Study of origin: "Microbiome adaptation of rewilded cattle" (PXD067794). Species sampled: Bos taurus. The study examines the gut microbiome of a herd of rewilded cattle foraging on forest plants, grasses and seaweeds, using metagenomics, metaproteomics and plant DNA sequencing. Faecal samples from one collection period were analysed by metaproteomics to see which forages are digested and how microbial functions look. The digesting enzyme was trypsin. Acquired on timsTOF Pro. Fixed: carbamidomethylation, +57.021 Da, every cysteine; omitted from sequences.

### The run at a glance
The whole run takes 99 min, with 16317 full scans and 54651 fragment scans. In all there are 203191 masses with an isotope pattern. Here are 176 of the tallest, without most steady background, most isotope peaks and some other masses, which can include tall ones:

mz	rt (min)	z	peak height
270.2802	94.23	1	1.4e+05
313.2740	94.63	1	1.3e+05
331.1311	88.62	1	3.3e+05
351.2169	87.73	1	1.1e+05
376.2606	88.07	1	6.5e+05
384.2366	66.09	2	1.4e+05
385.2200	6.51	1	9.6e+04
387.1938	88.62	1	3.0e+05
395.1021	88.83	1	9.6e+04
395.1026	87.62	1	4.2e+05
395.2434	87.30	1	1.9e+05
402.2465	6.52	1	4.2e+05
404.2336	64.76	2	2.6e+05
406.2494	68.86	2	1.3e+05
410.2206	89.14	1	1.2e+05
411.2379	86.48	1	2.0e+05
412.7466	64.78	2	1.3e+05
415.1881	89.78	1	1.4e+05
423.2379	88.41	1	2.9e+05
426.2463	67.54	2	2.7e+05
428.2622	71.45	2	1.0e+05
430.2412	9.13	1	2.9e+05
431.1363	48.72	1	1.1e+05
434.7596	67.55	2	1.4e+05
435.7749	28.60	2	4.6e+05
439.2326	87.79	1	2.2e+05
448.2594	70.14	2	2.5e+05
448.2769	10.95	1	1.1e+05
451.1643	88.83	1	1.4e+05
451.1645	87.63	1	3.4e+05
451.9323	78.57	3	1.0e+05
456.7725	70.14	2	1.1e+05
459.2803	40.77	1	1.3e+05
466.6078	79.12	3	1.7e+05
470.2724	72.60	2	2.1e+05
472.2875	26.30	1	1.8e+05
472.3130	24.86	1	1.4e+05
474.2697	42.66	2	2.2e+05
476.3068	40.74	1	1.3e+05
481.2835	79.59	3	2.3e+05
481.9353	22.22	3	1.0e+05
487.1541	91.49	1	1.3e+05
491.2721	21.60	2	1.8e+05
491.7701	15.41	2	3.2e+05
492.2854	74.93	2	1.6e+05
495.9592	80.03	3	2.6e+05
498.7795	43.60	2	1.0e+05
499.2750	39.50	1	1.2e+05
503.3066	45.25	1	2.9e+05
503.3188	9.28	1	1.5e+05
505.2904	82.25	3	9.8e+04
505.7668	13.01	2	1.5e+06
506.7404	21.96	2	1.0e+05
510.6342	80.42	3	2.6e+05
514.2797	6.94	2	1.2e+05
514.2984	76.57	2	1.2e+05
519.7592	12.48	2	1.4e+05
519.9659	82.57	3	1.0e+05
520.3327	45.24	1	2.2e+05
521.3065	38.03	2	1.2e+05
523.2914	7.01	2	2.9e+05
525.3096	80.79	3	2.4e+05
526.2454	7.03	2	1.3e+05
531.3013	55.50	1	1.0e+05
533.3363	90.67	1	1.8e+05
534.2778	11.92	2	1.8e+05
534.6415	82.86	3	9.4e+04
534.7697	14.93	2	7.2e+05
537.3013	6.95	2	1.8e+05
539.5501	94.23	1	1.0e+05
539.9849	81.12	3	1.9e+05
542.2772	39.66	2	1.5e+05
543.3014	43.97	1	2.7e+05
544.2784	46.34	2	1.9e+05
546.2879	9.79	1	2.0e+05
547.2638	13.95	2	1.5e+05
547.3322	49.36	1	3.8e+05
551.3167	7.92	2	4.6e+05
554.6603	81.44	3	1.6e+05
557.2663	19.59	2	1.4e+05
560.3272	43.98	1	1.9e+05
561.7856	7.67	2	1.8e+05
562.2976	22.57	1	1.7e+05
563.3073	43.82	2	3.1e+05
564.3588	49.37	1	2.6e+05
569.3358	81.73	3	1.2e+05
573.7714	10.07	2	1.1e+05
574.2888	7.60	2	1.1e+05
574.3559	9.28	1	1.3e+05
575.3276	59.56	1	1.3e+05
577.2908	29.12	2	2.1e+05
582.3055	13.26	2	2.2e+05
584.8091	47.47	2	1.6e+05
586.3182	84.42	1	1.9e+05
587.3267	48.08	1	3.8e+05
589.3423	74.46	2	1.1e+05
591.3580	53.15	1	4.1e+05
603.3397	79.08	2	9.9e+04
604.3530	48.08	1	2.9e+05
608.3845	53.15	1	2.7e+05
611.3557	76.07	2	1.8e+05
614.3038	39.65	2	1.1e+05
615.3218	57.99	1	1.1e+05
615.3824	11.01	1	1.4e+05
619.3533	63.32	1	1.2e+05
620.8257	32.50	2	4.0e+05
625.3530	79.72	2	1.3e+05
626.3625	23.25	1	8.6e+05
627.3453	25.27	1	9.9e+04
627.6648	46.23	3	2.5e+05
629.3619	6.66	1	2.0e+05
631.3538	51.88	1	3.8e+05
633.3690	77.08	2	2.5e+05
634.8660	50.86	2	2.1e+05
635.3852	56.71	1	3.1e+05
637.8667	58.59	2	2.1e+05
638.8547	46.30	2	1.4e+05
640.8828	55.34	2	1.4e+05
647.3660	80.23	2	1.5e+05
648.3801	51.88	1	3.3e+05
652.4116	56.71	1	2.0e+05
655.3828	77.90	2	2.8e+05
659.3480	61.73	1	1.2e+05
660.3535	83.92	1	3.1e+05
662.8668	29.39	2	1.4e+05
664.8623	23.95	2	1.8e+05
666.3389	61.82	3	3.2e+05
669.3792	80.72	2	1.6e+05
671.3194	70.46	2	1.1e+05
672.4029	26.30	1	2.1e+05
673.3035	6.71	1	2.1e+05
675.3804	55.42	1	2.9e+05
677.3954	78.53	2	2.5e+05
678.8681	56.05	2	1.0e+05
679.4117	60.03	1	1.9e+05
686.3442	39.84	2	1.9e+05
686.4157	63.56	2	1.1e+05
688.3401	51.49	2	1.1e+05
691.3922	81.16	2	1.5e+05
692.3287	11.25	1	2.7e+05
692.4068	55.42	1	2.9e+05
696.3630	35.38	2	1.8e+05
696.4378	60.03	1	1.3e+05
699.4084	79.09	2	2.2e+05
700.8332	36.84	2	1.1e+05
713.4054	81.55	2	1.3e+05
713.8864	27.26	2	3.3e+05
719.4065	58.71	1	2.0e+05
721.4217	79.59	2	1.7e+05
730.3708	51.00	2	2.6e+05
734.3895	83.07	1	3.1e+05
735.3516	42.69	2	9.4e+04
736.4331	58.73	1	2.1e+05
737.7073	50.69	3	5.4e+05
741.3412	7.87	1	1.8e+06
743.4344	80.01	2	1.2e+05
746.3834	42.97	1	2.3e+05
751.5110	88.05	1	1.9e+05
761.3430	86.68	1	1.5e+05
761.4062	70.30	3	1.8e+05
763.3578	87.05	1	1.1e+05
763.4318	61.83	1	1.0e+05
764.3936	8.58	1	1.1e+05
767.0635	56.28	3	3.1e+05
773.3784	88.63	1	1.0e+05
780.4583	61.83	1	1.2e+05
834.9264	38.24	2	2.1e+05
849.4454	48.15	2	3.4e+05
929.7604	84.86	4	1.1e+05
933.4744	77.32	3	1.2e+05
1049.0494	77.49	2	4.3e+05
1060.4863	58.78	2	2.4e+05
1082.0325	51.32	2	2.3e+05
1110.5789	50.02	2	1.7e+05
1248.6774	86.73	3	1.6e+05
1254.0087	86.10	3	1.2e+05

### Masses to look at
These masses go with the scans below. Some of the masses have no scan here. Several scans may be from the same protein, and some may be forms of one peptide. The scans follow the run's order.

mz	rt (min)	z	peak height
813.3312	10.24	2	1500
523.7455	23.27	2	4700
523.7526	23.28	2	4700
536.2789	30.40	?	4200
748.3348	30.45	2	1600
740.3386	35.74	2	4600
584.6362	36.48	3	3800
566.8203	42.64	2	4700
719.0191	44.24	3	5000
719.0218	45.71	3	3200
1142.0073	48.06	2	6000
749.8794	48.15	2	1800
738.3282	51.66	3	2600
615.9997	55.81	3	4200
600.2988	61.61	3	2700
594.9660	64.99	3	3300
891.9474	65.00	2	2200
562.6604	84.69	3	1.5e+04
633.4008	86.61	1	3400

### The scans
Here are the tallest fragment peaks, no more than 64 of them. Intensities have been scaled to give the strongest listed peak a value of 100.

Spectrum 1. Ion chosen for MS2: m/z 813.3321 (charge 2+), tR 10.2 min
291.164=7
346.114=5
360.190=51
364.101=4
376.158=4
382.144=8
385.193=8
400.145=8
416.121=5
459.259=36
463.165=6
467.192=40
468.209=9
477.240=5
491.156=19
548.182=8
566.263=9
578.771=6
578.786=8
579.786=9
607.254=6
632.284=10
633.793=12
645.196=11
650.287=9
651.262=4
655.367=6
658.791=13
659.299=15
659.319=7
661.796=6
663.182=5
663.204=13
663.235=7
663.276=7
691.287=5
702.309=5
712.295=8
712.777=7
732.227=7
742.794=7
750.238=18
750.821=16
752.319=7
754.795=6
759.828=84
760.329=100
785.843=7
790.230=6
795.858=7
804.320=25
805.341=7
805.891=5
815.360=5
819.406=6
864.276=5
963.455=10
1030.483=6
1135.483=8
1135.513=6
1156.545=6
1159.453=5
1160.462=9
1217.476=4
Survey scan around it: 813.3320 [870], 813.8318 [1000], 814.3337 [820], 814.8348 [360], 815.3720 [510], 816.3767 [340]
Peptide matches: no peptide assigned

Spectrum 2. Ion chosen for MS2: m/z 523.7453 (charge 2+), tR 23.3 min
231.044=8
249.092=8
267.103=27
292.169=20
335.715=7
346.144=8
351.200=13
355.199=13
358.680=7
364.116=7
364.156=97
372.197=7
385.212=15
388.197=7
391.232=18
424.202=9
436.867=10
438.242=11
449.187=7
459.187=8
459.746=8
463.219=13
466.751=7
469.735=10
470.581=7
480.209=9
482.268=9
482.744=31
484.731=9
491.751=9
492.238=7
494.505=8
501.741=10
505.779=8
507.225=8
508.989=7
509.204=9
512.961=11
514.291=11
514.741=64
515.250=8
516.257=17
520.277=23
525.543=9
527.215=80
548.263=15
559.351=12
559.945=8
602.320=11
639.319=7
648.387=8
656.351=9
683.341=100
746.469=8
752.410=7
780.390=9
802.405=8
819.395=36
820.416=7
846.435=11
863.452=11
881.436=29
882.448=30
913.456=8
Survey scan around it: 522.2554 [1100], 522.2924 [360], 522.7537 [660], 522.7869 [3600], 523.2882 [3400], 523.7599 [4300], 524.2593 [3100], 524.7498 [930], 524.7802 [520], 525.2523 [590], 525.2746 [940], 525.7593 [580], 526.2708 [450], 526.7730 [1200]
Peptide matches: {"YKVEYPTM[Oxidation]": 0.99}
Protein: Glutathione S-transferase 3, mitochondrial (MGST3, Q3T100)
Marked peaks: y_2 at 267.103; y_3 at 364.156; y_4 at 527.215; b_2 at 292.169; b_3 at 391.232; b_4 at 520.277; b_5 at 683.341; b_6 at 780.390; b_7 at 881.436; y_2-H2O at 249.092; y_3-H2O at 346.144; y_4-CH4SO at 463.219; y_4-H2O at 509.204; precursor-CH4SO(2+) at 491.751; precursor-H2O(2+) at 514.741

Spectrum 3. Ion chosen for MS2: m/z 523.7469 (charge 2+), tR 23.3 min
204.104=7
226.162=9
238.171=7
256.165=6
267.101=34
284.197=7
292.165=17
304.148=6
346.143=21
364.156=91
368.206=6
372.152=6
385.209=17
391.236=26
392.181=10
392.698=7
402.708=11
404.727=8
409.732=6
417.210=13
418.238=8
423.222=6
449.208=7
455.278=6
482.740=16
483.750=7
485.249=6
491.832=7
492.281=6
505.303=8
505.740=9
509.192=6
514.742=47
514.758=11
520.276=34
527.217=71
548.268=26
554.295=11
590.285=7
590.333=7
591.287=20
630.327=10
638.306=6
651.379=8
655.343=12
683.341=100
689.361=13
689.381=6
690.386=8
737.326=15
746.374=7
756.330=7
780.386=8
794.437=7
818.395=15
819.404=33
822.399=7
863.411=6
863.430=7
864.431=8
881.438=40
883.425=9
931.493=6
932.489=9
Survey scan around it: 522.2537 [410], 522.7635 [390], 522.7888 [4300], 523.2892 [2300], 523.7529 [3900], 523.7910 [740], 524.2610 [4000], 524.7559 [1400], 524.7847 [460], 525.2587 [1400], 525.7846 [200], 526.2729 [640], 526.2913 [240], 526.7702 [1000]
Same precursor as scan 2 and at about the same time. Shared peaks include scan 2's b_3, b_4, b_5, b_6, b_7, y_2, y_3 and y_4.
Peptide matches: {"YKVEYPTM[Oxidation]": 0.99}
Protein: Glutathione S-transferase 3, mitochondrial (MGST3, Q3T100)
Marked peaks: y_2 at 267.101; y_3 at 364.156; y_4 at 527.217; y_7 at 883.425; b_2 at 292.165; b_3 at 391.236; b_4 at 520.276; b_5 at 683.341; b_6 at 780.386; b_7 at 881.438; y_3-H2O at 346.143; y_6-H2O at 737.326; b_7-H2O at 863.430; a_4 at 492.281; a_5 at 655.343; precursor-H2O(2+) at 514.742; internal-VEY at 392.181

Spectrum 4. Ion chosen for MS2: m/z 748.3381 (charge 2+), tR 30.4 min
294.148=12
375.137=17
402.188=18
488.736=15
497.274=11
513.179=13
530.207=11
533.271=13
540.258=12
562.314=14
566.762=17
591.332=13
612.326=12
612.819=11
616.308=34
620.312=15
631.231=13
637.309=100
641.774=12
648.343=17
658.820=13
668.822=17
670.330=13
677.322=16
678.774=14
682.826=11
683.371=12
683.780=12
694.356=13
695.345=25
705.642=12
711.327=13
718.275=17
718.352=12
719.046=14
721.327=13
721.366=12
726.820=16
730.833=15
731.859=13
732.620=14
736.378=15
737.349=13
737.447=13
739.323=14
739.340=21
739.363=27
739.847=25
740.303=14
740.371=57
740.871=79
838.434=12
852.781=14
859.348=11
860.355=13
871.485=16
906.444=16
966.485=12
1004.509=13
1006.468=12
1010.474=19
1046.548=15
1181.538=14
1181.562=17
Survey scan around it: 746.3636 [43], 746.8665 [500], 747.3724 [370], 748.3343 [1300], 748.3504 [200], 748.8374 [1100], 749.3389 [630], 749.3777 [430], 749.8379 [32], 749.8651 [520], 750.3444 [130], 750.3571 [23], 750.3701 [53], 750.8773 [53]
Peptide matches: {"CPGSQETVPW[Oxidation]YR": 0.35}
Protein: Fc gamma binding protein (FCGBP, A0AAA9SGY6), if the peptide is right
Marked peaks: y_3 at 540.258; y_4 at 637.309; y_5 at 736.378; y_7 at 966.485; y_9 at 1181.562; b_5 at 530.207; b_8 at 859.348; b_5-NH3 at 513.179; precursor-H2O(2+) at 739.323

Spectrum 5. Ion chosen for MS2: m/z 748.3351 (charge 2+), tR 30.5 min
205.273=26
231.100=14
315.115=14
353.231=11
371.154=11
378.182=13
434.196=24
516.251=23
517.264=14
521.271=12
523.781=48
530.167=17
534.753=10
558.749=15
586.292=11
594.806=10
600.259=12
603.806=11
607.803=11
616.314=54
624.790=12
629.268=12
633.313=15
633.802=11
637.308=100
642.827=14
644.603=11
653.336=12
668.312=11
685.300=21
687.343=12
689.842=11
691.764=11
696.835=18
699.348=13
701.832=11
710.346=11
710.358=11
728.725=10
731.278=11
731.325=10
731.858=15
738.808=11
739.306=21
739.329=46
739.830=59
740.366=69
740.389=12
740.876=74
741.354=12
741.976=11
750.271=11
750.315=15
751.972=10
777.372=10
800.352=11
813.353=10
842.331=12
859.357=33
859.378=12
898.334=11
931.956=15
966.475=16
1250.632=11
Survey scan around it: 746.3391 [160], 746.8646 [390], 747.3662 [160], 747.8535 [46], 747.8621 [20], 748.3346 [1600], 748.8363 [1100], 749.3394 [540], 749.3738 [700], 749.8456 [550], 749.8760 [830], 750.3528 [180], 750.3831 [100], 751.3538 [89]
Peptide matches: {"CPGSQETVPW[Oxidation]YR": 0.20, "CPGSQETVP[Oxidation]WYR": 0.05}
Protein: Fc gamma binding protein (FCGBP, A0AAA9SGY6), if the peptide is right
Marked peaks for the leading candidate: y_4 at 637.308; y_7 at 966.475; y_11(2+) at 668.312; b_3 at 315.115; b_8 at 859.357; b_8-NH3 at 842.331; precursor-H2O(2+) at 739.329; precursor-NH3(2+) at 739.830; internal-PGSQET at 600.259

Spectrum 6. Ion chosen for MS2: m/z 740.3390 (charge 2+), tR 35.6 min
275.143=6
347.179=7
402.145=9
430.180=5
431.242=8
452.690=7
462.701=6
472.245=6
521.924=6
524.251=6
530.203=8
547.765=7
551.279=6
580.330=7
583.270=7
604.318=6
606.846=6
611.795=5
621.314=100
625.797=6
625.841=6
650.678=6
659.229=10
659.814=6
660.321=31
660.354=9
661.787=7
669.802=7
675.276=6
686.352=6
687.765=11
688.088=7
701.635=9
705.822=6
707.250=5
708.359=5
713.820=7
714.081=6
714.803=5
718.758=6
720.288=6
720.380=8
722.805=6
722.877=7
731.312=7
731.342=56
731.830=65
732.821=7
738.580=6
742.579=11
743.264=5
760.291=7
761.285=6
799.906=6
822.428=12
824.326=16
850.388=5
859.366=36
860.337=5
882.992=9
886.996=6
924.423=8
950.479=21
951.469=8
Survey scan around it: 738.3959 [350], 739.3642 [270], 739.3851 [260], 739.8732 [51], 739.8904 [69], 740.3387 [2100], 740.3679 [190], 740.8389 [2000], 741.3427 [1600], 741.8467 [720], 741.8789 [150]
Peptide matches: {"CPGSQETVPWYR": 0.99}
Protein: Fc gamma binding protein (FCGBP, A0AAA9SGY6)
Marked peaks: y_4 at 621.314; y_5 at 720.380; y_7 at 950.479; y_10(2+) at 611.795; y_11(2+) at 660.321; b_4 at 402.145; b_5 at 530.203; b_7 at 760.291; b_8 at 859.366; b_7-NH3 at 743.264; precursor-H2O(2+) at 731.342; precursor-NH3(2+) at 731.830

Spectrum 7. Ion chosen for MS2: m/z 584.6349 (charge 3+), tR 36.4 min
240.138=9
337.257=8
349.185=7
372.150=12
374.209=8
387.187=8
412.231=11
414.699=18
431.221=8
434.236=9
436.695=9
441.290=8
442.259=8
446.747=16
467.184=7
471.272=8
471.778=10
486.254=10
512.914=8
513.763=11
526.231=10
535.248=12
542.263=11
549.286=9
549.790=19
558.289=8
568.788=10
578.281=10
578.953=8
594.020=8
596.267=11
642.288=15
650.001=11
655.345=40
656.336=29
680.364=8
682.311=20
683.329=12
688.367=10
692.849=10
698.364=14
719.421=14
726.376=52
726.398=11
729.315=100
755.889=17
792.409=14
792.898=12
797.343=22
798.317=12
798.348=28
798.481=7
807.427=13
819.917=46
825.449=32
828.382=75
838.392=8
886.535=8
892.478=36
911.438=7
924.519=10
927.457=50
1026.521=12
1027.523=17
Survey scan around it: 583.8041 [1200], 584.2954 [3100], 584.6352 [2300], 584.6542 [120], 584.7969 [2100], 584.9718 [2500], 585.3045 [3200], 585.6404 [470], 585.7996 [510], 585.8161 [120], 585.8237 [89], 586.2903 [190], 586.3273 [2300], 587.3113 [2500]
Peptide matches: {"LGADGQLAVVVSDDHAGK": 0.99}
Protein: Fc gamma binding protein (FCGBP, A0AAA9SGY6)
Marked peaks: y_4 at 412.231; y_6 at 642.288; y_7 at 729.315; y_8 at 828.382; y_8(2+) at 414.699; y_9 at 927.457; y_10 at 1026.521; y_10(2+) at 513.763; y_11(2+) at 549.286; y_14(2+) at 698.364; y_15(2+) at 755.889; y_17(2+) at 819.917; b_6 at 542.263; b_7 at 655.345; b_8 at 726.376; b_9 at 825.449; b_10 at 924.519; b_9-H2O at 807.427; precursor-NH3(3+) at 578.953; internal-ADGQ at 372.150

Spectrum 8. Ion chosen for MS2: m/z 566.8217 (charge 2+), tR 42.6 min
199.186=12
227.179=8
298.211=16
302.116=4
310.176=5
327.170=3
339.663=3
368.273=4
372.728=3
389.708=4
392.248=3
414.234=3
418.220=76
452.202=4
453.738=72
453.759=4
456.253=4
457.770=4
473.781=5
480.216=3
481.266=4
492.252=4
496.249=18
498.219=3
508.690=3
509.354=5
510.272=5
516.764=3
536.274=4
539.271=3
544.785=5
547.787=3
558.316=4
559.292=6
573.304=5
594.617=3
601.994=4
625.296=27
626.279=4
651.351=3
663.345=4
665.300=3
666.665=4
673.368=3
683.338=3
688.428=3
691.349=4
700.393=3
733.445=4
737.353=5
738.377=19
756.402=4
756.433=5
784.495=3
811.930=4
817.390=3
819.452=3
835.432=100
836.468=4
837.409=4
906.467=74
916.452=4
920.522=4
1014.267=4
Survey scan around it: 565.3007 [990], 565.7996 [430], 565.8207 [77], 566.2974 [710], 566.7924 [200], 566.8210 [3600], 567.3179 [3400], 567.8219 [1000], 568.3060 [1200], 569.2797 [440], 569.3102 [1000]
Peptide matches: {"LIAPLEGYTR": 0.99}
Protein: Transmembrane channel-like protein (TMC4, E1BNW4)
Marked peaks: y_4 at 496.249; y_5 at 625.296; y_6 at 738.377; y_7 at 835.432; y_7(2+) at 418.220; y_8 at 906.467; y_8(2+) at 453.738; y_9(2+) at 510.272; b_2 at 227.179; b_3 at 298.211; precursor-NH3(2+) at 558.316

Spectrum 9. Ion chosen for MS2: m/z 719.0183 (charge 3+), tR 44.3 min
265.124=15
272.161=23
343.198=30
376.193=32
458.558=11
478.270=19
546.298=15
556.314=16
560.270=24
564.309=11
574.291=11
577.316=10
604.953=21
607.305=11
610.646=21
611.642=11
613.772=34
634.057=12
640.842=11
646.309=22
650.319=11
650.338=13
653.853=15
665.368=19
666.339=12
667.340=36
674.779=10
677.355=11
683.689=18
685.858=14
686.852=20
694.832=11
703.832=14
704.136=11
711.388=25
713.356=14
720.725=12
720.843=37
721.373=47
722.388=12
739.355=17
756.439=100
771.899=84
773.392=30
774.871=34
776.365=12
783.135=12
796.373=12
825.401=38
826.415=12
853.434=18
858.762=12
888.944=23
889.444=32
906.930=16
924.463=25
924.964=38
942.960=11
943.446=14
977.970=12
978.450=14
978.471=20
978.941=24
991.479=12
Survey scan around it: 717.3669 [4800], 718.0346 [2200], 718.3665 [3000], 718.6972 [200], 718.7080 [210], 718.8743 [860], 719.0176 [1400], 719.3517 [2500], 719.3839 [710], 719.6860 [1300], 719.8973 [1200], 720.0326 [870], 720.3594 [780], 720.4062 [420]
Peptide matches: {"SLAAYTAACQAAGM[Dioxidation]AVKPWR": 0.35}
Protein: Fc gamma binding protein (FCGBP, A0AAA9SGY6), if the peptide is right
Marked peaks: y_6 at 756.439; y_12(2+) at 703.832; y_13(2+) at 739.355; y_14(2+) at 774.871; y_15(2+) at 825.401; y_16(2+) at 906.930; y_18(2+) at 977.970; b_3 at 272.161; b_4 at 343.198; b_6 at 607.305; precursor-NH3(3+) at 713.356; y_18(2+)+i at 978.471

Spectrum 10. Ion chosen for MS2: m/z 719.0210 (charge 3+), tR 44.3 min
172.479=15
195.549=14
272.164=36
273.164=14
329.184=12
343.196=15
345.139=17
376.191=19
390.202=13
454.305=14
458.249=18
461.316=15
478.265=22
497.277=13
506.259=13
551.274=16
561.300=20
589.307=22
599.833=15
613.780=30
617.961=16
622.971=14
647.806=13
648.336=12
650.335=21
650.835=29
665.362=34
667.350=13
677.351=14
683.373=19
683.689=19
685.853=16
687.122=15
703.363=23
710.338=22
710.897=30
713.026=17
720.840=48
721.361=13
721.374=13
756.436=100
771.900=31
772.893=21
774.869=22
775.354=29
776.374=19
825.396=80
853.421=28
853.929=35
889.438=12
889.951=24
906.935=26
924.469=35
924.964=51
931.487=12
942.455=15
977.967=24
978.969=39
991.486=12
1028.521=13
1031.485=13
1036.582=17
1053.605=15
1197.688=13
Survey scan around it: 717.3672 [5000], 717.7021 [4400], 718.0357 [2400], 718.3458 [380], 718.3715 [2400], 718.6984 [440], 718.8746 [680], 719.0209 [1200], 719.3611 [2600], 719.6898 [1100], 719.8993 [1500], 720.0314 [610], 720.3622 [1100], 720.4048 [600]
Peptide matches: {"SLAAYTAACQAAGM[Dioxidation]AVKPWR": 0.35}
Protein: Fc gamma binding protein (FCGBP, A0AAA9SGY6), if the peptide is right
Marked peaks: y_3 at 458.249; y_14(2+) at 774.869; y_15(2+) at 825.396; y_16(2+) at 906.935; y_17(2+) at 942.455; y_18(2+) at 977.967; b_3 at 272.164; b_4 at 343.196; b_5 at 506.259; y_10-NH3(2+) at 551.274; b_6-H2O at 589.307; a_5 at 478.265; precursor-H2O(3+) at 713.026

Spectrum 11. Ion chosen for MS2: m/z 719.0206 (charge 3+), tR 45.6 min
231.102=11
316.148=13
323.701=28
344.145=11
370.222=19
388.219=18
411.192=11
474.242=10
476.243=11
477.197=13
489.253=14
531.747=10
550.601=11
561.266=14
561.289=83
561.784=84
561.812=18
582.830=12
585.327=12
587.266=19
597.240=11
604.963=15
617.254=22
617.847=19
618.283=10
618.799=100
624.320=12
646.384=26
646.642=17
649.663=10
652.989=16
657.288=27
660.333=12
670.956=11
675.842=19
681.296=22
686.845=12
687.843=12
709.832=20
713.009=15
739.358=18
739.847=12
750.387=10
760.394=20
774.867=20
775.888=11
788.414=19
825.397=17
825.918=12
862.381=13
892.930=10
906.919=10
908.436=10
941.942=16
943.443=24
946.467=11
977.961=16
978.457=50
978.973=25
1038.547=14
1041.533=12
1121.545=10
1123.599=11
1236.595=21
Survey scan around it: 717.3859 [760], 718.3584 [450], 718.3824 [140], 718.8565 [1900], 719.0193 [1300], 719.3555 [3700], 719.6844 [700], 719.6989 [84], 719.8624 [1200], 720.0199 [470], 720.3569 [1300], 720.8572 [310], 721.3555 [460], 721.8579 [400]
Peptide matches: {"SLAAYTAACQAAGM[Oxidation]AVKPW[Oxidation]R": 0.30, "SLAAYTAACQAAGM[Oxidation]AVKP[Oxidation]WR": 0.10}
Protein: Fc gamma binding protein (FCGBP, A0AAA9SGY6), if the peptide is right
Marked peaks for the leading candidate: y_3 at 474.242; y_13(2+) at 739.358; y_14(2+) at 774.867; y_15(2+) at 825.397; y_16(2+) at 906.919; y_18(2+) at 977.961; b_7-H2O at 660.333; precursor-H2O(3+) at 713.009

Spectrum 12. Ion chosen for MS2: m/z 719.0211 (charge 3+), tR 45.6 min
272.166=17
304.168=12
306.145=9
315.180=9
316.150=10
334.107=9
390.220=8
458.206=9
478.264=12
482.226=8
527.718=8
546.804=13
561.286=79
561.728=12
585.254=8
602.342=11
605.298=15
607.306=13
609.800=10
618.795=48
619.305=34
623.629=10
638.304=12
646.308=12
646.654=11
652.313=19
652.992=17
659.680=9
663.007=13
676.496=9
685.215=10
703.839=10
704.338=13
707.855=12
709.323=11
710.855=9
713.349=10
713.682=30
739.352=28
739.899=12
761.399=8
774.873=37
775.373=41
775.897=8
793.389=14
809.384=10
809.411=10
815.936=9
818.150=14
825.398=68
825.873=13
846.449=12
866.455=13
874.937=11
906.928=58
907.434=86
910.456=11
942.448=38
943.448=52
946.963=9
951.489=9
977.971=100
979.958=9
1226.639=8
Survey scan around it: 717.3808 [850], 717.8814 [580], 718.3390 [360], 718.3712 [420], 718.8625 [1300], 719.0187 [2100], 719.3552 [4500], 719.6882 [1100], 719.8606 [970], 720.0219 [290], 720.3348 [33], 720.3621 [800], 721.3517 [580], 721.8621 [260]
Peptide matches: {"SLAAYTAACQAAGM[Oxidation]AVKPW[Oxidation]R": 0.30, "SLAAYTAACQAAGM[Oxidation]AVKP[Oxidation]WR": 0.10}
Protein: Fc gamma binding protein (FCGBP, A0AAA9SGY6), if the peptide is right
Marked peaks for the leading candidate: y_4 at 602.342; y_12(2+) at 703.839; y_13(2+) at 739.352; y_14(2+) at 774.873; y_15(2+) at 825.398; y_16(2+) at 906.928; y_17(2+) at 942.448; y_18(2+) at 977.971; y_18(3+) at 652.313; b_3 at 272.166; b_6 at 607.306; precursor-NH3(3+) at 713.349; internal-AAY at 306.145; y_12(2+)+i at 704.338; y_14(2+)+i at 775.373; y_16(2+)+i at 907.434

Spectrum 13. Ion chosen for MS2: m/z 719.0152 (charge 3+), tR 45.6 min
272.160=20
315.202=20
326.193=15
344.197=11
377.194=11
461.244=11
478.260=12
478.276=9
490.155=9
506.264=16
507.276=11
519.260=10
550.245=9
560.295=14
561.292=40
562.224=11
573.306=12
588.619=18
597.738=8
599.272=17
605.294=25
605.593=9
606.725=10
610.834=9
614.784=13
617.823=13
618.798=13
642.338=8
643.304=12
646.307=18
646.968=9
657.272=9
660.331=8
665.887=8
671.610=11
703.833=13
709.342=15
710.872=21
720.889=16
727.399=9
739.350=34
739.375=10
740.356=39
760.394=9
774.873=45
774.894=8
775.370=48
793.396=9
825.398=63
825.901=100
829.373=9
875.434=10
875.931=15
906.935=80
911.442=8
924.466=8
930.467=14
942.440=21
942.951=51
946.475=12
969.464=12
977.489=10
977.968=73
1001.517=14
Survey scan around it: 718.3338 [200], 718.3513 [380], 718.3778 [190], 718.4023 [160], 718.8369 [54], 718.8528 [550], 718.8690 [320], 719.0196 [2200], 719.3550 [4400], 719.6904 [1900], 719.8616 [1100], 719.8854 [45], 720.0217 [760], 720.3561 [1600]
Peptide matches: {"SLAAYTAACQAAGM[Oxidation]AVKPW[Oxidation]R": 0.30}
Protein: Fc gamma binding protein (FCGBP, A0AAA9SGY6), if the peptide is right
Marked peaks: y_2 at 377.194; y_12(2+) at 703.833; y_13(2+) at 739.350; y_14(2+) at 774.873; y_15(2+) at 825.398; y_16(2+) at 906.935; y_17(2+) at 942.440; y_18(2+) at 977.968; b_3 at 272.160; b_5 at 506.264; y_15-CH4SO(2+) at 793.396; y_18-NH3(2+) at 969.464; b_7-H2O at 660.331; y_14(2+)+i at 775.370; y_15(2+)+i at 825.901

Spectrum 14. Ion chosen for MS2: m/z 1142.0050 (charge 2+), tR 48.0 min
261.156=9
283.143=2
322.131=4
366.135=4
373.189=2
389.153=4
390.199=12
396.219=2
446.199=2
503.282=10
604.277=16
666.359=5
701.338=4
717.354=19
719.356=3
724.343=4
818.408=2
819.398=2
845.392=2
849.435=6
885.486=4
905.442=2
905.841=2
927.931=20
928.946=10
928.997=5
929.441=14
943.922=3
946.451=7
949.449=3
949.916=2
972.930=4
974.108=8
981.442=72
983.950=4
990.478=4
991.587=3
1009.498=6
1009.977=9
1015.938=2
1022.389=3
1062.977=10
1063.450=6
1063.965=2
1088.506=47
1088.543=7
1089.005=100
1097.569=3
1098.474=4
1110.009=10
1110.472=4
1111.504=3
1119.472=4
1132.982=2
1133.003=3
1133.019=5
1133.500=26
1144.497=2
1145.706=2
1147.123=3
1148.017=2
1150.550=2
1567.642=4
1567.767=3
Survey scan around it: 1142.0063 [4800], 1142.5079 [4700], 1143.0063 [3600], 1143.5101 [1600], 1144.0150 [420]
Peptide matches: {"SAYPGQITSNM[Dioxidation]FCAGYLEGGK": 0.30}
Protein: Serine protease 1 (PRSS1, P00760), if the peptide is right
Marked peaks: y_3 at 261.156; y_4 at 390.199; y_5 at 503.282; y_18(2+) at 981.442; y_19(2+) at 1062.977; b_6 at 604.277; b_7 at 717.354; b_8 at 818.408; b_9 at 905.442; y_18-NH3(2+) at 972.930; precursor-H2O(2+) at 1133.003; precursor-NH3(2+) at 1133.500; internal-PGQ at 283.143

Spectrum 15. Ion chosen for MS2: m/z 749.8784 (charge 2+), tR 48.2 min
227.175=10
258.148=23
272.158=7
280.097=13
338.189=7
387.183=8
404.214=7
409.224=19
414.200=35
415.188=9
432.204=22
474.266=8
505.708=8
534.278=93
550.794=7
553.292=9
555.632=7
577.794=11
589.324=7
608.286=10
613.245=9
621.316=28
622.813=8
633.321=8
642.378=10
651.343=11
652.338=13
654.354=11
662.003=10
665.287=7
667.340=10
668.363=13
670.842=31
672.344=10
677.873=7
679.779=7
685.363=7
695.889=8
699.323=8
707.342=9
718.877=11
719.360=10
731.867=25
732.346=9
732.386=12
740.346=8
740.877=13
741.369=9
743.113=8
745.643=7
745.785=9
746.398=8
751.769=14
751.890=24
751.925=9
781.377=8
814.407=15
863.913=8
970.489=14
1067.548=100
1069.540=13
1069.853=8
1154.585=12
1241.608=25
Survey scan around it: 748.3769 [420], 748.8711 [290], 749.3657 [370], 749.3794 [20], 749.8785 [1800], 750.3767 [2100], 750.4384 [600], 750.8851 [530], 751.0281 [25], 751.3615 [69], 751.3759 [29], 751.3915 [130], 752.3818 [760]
Peptide matches: {"SAVSSPGVYEISFR": 0.99}
Protein: Fc gamma binding protein (FCGBP, A0AAA9SGY6)
Marked peaks: y_3 at 409.224; y_5 at 651.343; y_6 at 814.407; y_8 at 970.489; y_9 at 1067.548; y_9(2+) at 534.278; y_10 at 1154.585; y_10(2+) at 577.794; y_11 at 1241.608; y_11(2+) at 621.316; y_12(2+) at 670.842; b_3 at 258.148; b_5 at 432.204; b_8 at 685.363; b_5-H2O at 414.200; b_8-H2O at 667.340; a_5 at 404.214; precursor-H2O(2+) at 740.877; precursor-NH3(2+) at 741.369

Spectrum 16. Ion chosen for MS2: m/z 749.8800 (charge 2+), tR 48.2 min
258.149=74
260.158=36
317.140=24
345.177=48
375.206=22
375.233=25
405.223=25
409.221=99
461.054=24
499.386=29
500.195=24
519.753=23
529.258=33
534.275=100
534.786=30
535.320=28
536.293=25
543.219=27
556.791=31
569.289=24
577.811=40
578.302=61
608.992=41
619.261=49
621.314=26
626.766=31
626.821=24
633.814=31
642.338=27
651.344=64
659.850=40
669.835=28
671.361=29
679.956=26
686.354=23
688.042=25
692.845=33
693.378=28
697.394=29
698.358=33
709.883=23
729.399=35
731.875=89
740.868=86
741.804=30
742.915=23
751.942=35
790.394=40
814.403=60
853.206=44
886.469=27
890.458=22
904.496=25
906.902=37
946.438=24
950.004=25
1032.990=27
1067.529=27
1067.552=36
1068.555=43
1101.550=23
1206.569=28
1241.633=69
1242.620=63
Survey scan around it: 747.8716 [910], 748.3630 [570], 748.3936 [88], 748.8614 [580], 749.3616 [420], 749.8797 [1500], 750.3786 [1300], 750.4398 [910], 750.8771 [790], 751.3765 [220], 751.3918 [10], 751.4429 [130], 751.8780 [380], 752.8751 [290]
Same precursor as scan 15 and at about the same time. Recurring here: that scan's b_3, y_3, y_5, y_6, y_9, y_9(2+), y_11 and y_11(2+).
Peptide matches: {"SAVSSPGVYEISFR": 0.99}
Protein: Fc gamma binding protein (FCGBP, A0AAA9SGY6)
Marked peaks: y_3 at 409.221; y_5 at 651.344; y_6 at 814.403; y_9 at 1067.552; y_9(2+) at 534.275; y_11 at 1241.633; y_11(2+) at 621.314; b_3 at 258.149; b_4 at 345.177; b_6 at 529.258; y_10-NH3(2+) at 569.289; precursor-H2O(2+) at 740.868; y_9+i at 1068.555

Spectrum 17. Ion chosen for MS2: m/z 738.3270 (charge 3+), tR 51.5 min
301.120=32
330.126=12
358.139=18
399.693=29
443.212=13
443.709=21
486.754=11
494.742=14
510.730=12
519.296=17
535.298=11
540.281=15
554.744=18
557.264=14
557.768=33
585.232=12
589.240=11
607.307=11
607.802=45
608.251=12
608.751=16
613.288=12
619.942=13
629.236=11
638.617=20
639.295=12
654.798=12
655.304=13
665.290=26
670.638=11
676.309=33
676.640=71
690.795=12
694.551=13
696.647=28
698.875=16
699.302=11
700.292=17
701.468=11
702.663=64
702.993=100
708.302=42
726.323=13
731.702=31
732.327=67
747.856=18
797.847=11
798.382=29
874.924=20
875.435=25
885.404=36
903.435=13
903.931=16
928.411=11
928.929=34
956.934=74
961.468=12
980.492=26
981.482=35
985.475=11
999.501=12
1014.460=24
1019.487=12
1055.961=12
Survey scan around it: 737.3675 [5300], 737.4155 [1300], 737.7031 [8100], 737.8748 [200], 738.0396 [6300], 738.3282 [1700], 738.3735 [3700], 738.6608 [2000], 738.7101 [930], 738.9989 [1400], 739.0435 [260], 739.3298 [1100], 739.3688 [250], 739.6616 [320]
Peptide matches: no confident match

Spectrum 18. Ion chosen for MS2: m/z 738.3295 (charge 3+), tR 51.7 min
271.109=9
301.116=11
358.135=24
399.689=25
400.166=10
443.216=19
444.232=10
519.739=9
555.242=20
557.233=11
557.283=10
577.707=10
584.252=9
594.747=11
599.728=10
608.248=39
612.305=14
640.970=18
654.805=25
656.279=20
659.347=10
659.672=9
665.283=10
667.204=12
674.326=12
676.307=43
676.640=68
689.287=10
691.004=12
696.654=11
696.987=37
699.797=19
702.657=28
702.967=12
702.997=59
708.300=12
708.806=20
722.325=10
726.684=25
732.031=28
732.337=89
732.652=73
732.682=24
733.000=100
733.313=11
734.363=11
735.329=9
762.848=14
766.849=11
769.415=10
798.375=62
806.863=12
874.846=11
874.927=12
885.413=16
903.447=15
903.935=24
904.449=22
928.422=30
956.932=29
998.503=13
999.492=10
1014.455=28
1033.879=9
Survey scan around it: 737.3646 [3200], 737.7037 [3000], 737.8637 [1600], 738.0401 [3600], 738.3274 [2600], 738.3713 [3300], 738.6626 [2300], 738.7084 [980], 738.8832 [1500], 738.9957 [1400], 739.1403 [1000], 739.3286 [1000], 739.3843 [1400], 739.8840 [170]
Peptide matches: {"DANGPFSACH[Oxidation]AALSPSEYFR": 0.35}
Protein: Fc gamma binding protein (FCGBP, A0AAA9SGY6), if the peptide is right
Marked peaks: y_6 at 798.375; y_6(2+) at 399.689; y_7 at 885.413; y_7(2+) at 443.216; y_8 at 998.503; y_13(2+) at 762.848; y_16(2+) at 928.422; y_17(2+) at 956.932; y_18(3+) at 676.307; b_3 at 301.116; b_4 at 358.135; b_7 at 689.287; b_12(2+) at 608.248; b_14(2+) at 708.300; b_6-H2O at 584.252; b_12-NH3(2+) at 599.728; b_13-NH3(2+) at 656.279; b_14-NH3(2+) at 699.797; precursor-H2O(3+) at 732.337; precursor-NH3(3+) at 732.652; y_18(3+)+i at 676.640; b_14(2+)+i at 708.806

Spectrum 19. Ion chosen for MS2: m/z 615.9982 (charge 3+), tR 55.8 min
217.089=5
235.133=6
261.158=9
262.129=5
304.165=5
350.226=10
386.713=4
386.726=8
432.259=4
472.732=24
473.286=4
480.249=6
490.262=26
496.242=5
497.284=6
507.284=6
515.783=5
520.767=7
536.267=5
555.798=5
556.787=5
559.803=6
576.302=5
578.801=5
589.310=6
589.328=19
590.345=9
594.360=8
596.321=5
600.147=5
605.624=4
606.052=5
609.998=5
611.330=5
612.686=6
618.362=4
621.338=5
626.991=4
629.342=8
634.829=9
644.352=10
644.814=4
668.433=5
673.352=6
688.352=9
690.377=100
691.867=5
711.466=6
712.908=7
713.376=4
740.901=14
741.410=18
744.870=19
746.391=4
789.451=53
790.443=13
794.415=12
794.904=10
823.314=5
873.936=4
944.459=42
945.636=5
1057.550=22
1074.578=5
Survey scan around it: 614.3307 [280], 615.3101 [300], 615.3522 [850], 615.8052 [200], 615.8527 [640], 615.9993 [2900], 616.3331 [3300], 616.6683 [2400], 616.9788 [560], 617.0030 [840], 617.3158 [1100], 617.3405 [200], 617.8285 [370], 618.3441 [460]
Peptide matches: {"VHIFFQDGLVTVTQNK": 0.99}
Protein: Fc gamma binding protein (FCGBP, A0AAA9SGY6)
Marked peaks: y_2 at 261.158; y_4 at 490.262; y_5 at 589.328; y_6 at 690.377; y_7 at 789.451; y_10 at 1074.578; b_4 at 497.284; b_5 at 644.352; b_6(2+) at 386.713; b_8 at 944.459; b_8(2+) at 472.732; b_9 at 1057.550; b_10(2+) at 578.801; b_11(2+) at 629.342; y_6-NH3 at 673.352; b_9-NH3(2+) at 520.767; precursor-H2O(3+) at 609.998

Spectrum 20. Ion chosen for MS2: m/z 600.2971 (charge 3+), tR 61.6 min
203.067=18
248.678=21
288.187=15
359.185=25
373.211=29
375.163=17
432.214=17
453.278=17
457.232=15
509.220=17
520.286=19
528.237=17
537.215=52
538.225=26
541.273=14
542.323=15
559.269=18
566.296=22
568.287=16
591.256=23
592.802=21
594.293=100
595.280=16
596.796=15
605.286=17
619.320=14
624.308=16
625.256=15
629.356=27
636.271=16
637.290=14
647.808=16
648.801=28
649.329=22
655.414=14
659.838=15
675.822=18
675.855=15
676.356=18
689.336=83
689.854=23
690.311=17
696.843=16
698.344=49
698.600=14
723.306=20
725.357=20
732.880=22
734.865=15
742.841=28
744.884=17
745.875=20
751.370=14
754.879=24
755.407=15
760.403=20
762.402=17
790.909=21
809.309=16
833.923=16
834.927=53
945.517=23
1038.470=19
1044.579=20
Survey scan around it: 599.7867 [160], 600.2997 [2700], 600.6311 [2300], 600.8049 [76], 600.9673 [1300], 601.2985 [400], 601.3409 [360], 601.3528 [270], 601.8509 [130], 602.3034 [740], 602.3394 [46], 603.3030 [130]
Peptide matches: {"VCNYVSW[Oxidation]IKQTIASN": 0.45}
Protein: Serine protease 1 (PRSS1, P00760), if the peptide is right
Marked peaks: b_4 at 537.215; b_5 at 636.271; b_6 at 723.306; b_8 at 1038.470; b_10(2+) at 647.808; b_11(2+) at 698.344; b_12(2+) at 754.879; b_14(2+) at 833.923; y_2-NH3 at 203.067; b_11-H2O(2+) at 689.336; b_12-H2O(2+) at 745.875; a_4 at 509.220; precursor-H2O(3+) at 594.293

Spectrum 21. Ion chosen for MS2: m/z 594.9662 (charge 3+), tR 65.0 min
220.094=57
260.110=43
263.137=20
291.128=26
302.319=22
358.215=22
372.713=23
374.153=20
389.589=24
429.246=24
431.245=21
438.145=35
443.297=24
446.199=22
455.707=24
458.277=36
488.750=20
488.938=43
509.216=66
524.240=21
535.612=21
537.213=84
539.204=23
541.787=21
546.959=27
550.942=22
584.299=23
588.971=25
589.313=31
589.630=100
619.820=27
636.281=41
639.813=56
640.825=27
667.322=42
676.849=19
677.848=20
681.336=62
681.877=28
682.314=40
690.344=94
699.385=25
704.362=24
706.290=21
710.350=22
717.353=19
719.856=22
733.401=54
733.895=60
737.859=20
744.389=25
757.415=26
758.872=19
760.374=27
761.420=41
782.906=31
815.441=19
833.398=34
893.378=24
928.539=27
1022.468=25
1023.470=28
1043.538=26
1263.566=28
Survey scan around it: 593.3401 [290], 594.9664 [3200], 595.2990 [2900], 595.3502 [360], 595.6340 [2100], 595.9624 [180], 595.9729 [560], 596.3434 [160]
Peptide matches: {"VCNYVSWIKQTIASN": 0.99}
Protein: Serine protease 1 (PRSS1, P00760)
Marked peaks: y_2 at 220.094; y_3 at 291.128; y_7 at 761.420; b_2 at 260.110; b_3 at 374.153; b_4 at 537.213; b_5 at 636.281; b_8 at 1022.468; b_10(2+) at 639.813; b_11(2+) at 690.344; y_7-NH3 at 744.389; y_8-NH3(2+) at 429.246; y_9-NH3 at 1043.538; y_14-H2O(2+) at 833.398; b_6-NH3 at 706.290; b_11-H2O(2+) at 681.336; a_4 at 509.216; precursor-H2O(3+) at 588.971; internal-CNY at 438.145; b_8+i at 1023.470

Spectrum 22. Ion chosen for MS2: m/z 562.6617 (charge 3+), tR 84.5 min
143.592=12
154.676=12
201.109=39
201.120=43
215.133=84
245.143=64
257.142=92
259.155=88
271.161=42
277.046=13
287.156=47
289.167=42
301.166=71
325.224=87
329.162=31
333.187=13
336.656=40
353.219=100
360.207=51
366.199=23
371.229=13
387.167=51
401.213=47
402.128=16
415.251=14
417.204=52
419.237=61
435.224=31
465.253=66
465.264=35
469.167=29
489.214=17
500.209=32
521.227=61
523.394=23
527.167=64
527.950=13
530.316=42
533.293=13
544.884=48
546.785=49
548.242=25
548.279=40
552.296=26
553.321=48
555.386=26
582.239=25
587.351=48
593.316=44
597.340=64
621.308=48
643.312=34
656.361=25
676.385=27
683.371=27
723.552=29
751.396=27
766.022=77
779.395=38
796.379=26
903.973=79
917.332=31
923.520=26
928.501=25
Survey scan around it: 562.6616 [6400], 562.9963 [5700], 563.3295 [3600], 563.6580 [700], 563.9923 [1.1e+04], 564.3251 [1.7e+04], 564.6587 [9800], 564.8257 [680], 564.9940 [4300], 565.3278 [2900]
Peptide matches: unknown

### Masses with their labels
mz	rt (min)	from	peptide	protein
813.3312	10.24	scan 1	no label	-
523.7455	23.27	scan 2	YKVEYPTM[Oxidation]	MGST3
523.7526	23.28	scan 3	YKVEYPTM[Oxidation]	MGST3
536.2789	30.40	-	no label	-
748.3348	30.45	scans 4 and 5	CPGSQETVPW[Oxidation]YR (only a guess)	FCGBP, if the peptide is right
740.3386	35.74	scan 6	CPGSQETVPWYR	FCGBP
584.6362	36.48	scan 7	LGADGQLAVVVSDDHAGK	FCGBP
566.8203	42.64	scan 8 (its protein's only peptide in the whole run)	LIAPLEGYTR	TMC4 (rests on one peptide)
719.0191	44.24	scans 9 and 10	SLAAYTAACQAAGM[Dioxidation]AVKPWR (only a guess)	FCGBP, if the peptide is right
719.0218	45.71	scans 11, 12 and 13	SLAAYTAACQAAGM[Oxidation]AVKPW[Oxidation]R (only a guess)	FCGBP, if the peptide is right
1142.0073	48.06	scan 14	SAYPGQITSNM[Dioxidation]FCAGYLEGGK (only a guess)	PRSS1, if the peptide is right
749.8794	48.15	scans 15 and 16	SAVSSPGVYEISFR	FCGBP
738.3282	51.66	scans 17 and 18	DANGPFSACH[Oxidation]AALSPSEYFR (only a guess)	FCGBP, if the peptide is right
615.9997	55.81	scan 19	VHIFFQDGLVTVTQNK	FCGBP
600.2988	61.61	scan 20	VCNYVSW[Oxidation]IKQTIASN (only a guess)	PRSS1, if the peptide is right
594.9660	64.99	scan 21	VCNYVSWIKQTIASN	PRSS1
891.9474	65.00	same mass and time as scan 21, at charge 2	VCNYVSWIKQTIASN	PRSS1
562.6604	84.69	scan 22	no label	-
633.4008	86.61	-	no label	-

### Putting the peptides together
- Scans 6, 7, 15, 16 and 19: 4 peptides of Fc gamma binding protein (FCGBP, A0AAA9SGY6). These scans cover residues 2848-2873, 2891-2906 and 2947-2964 of its 3001 residues. Scans 4, 5, 9, 10, 11, 12, 13 and 18 may belong here too.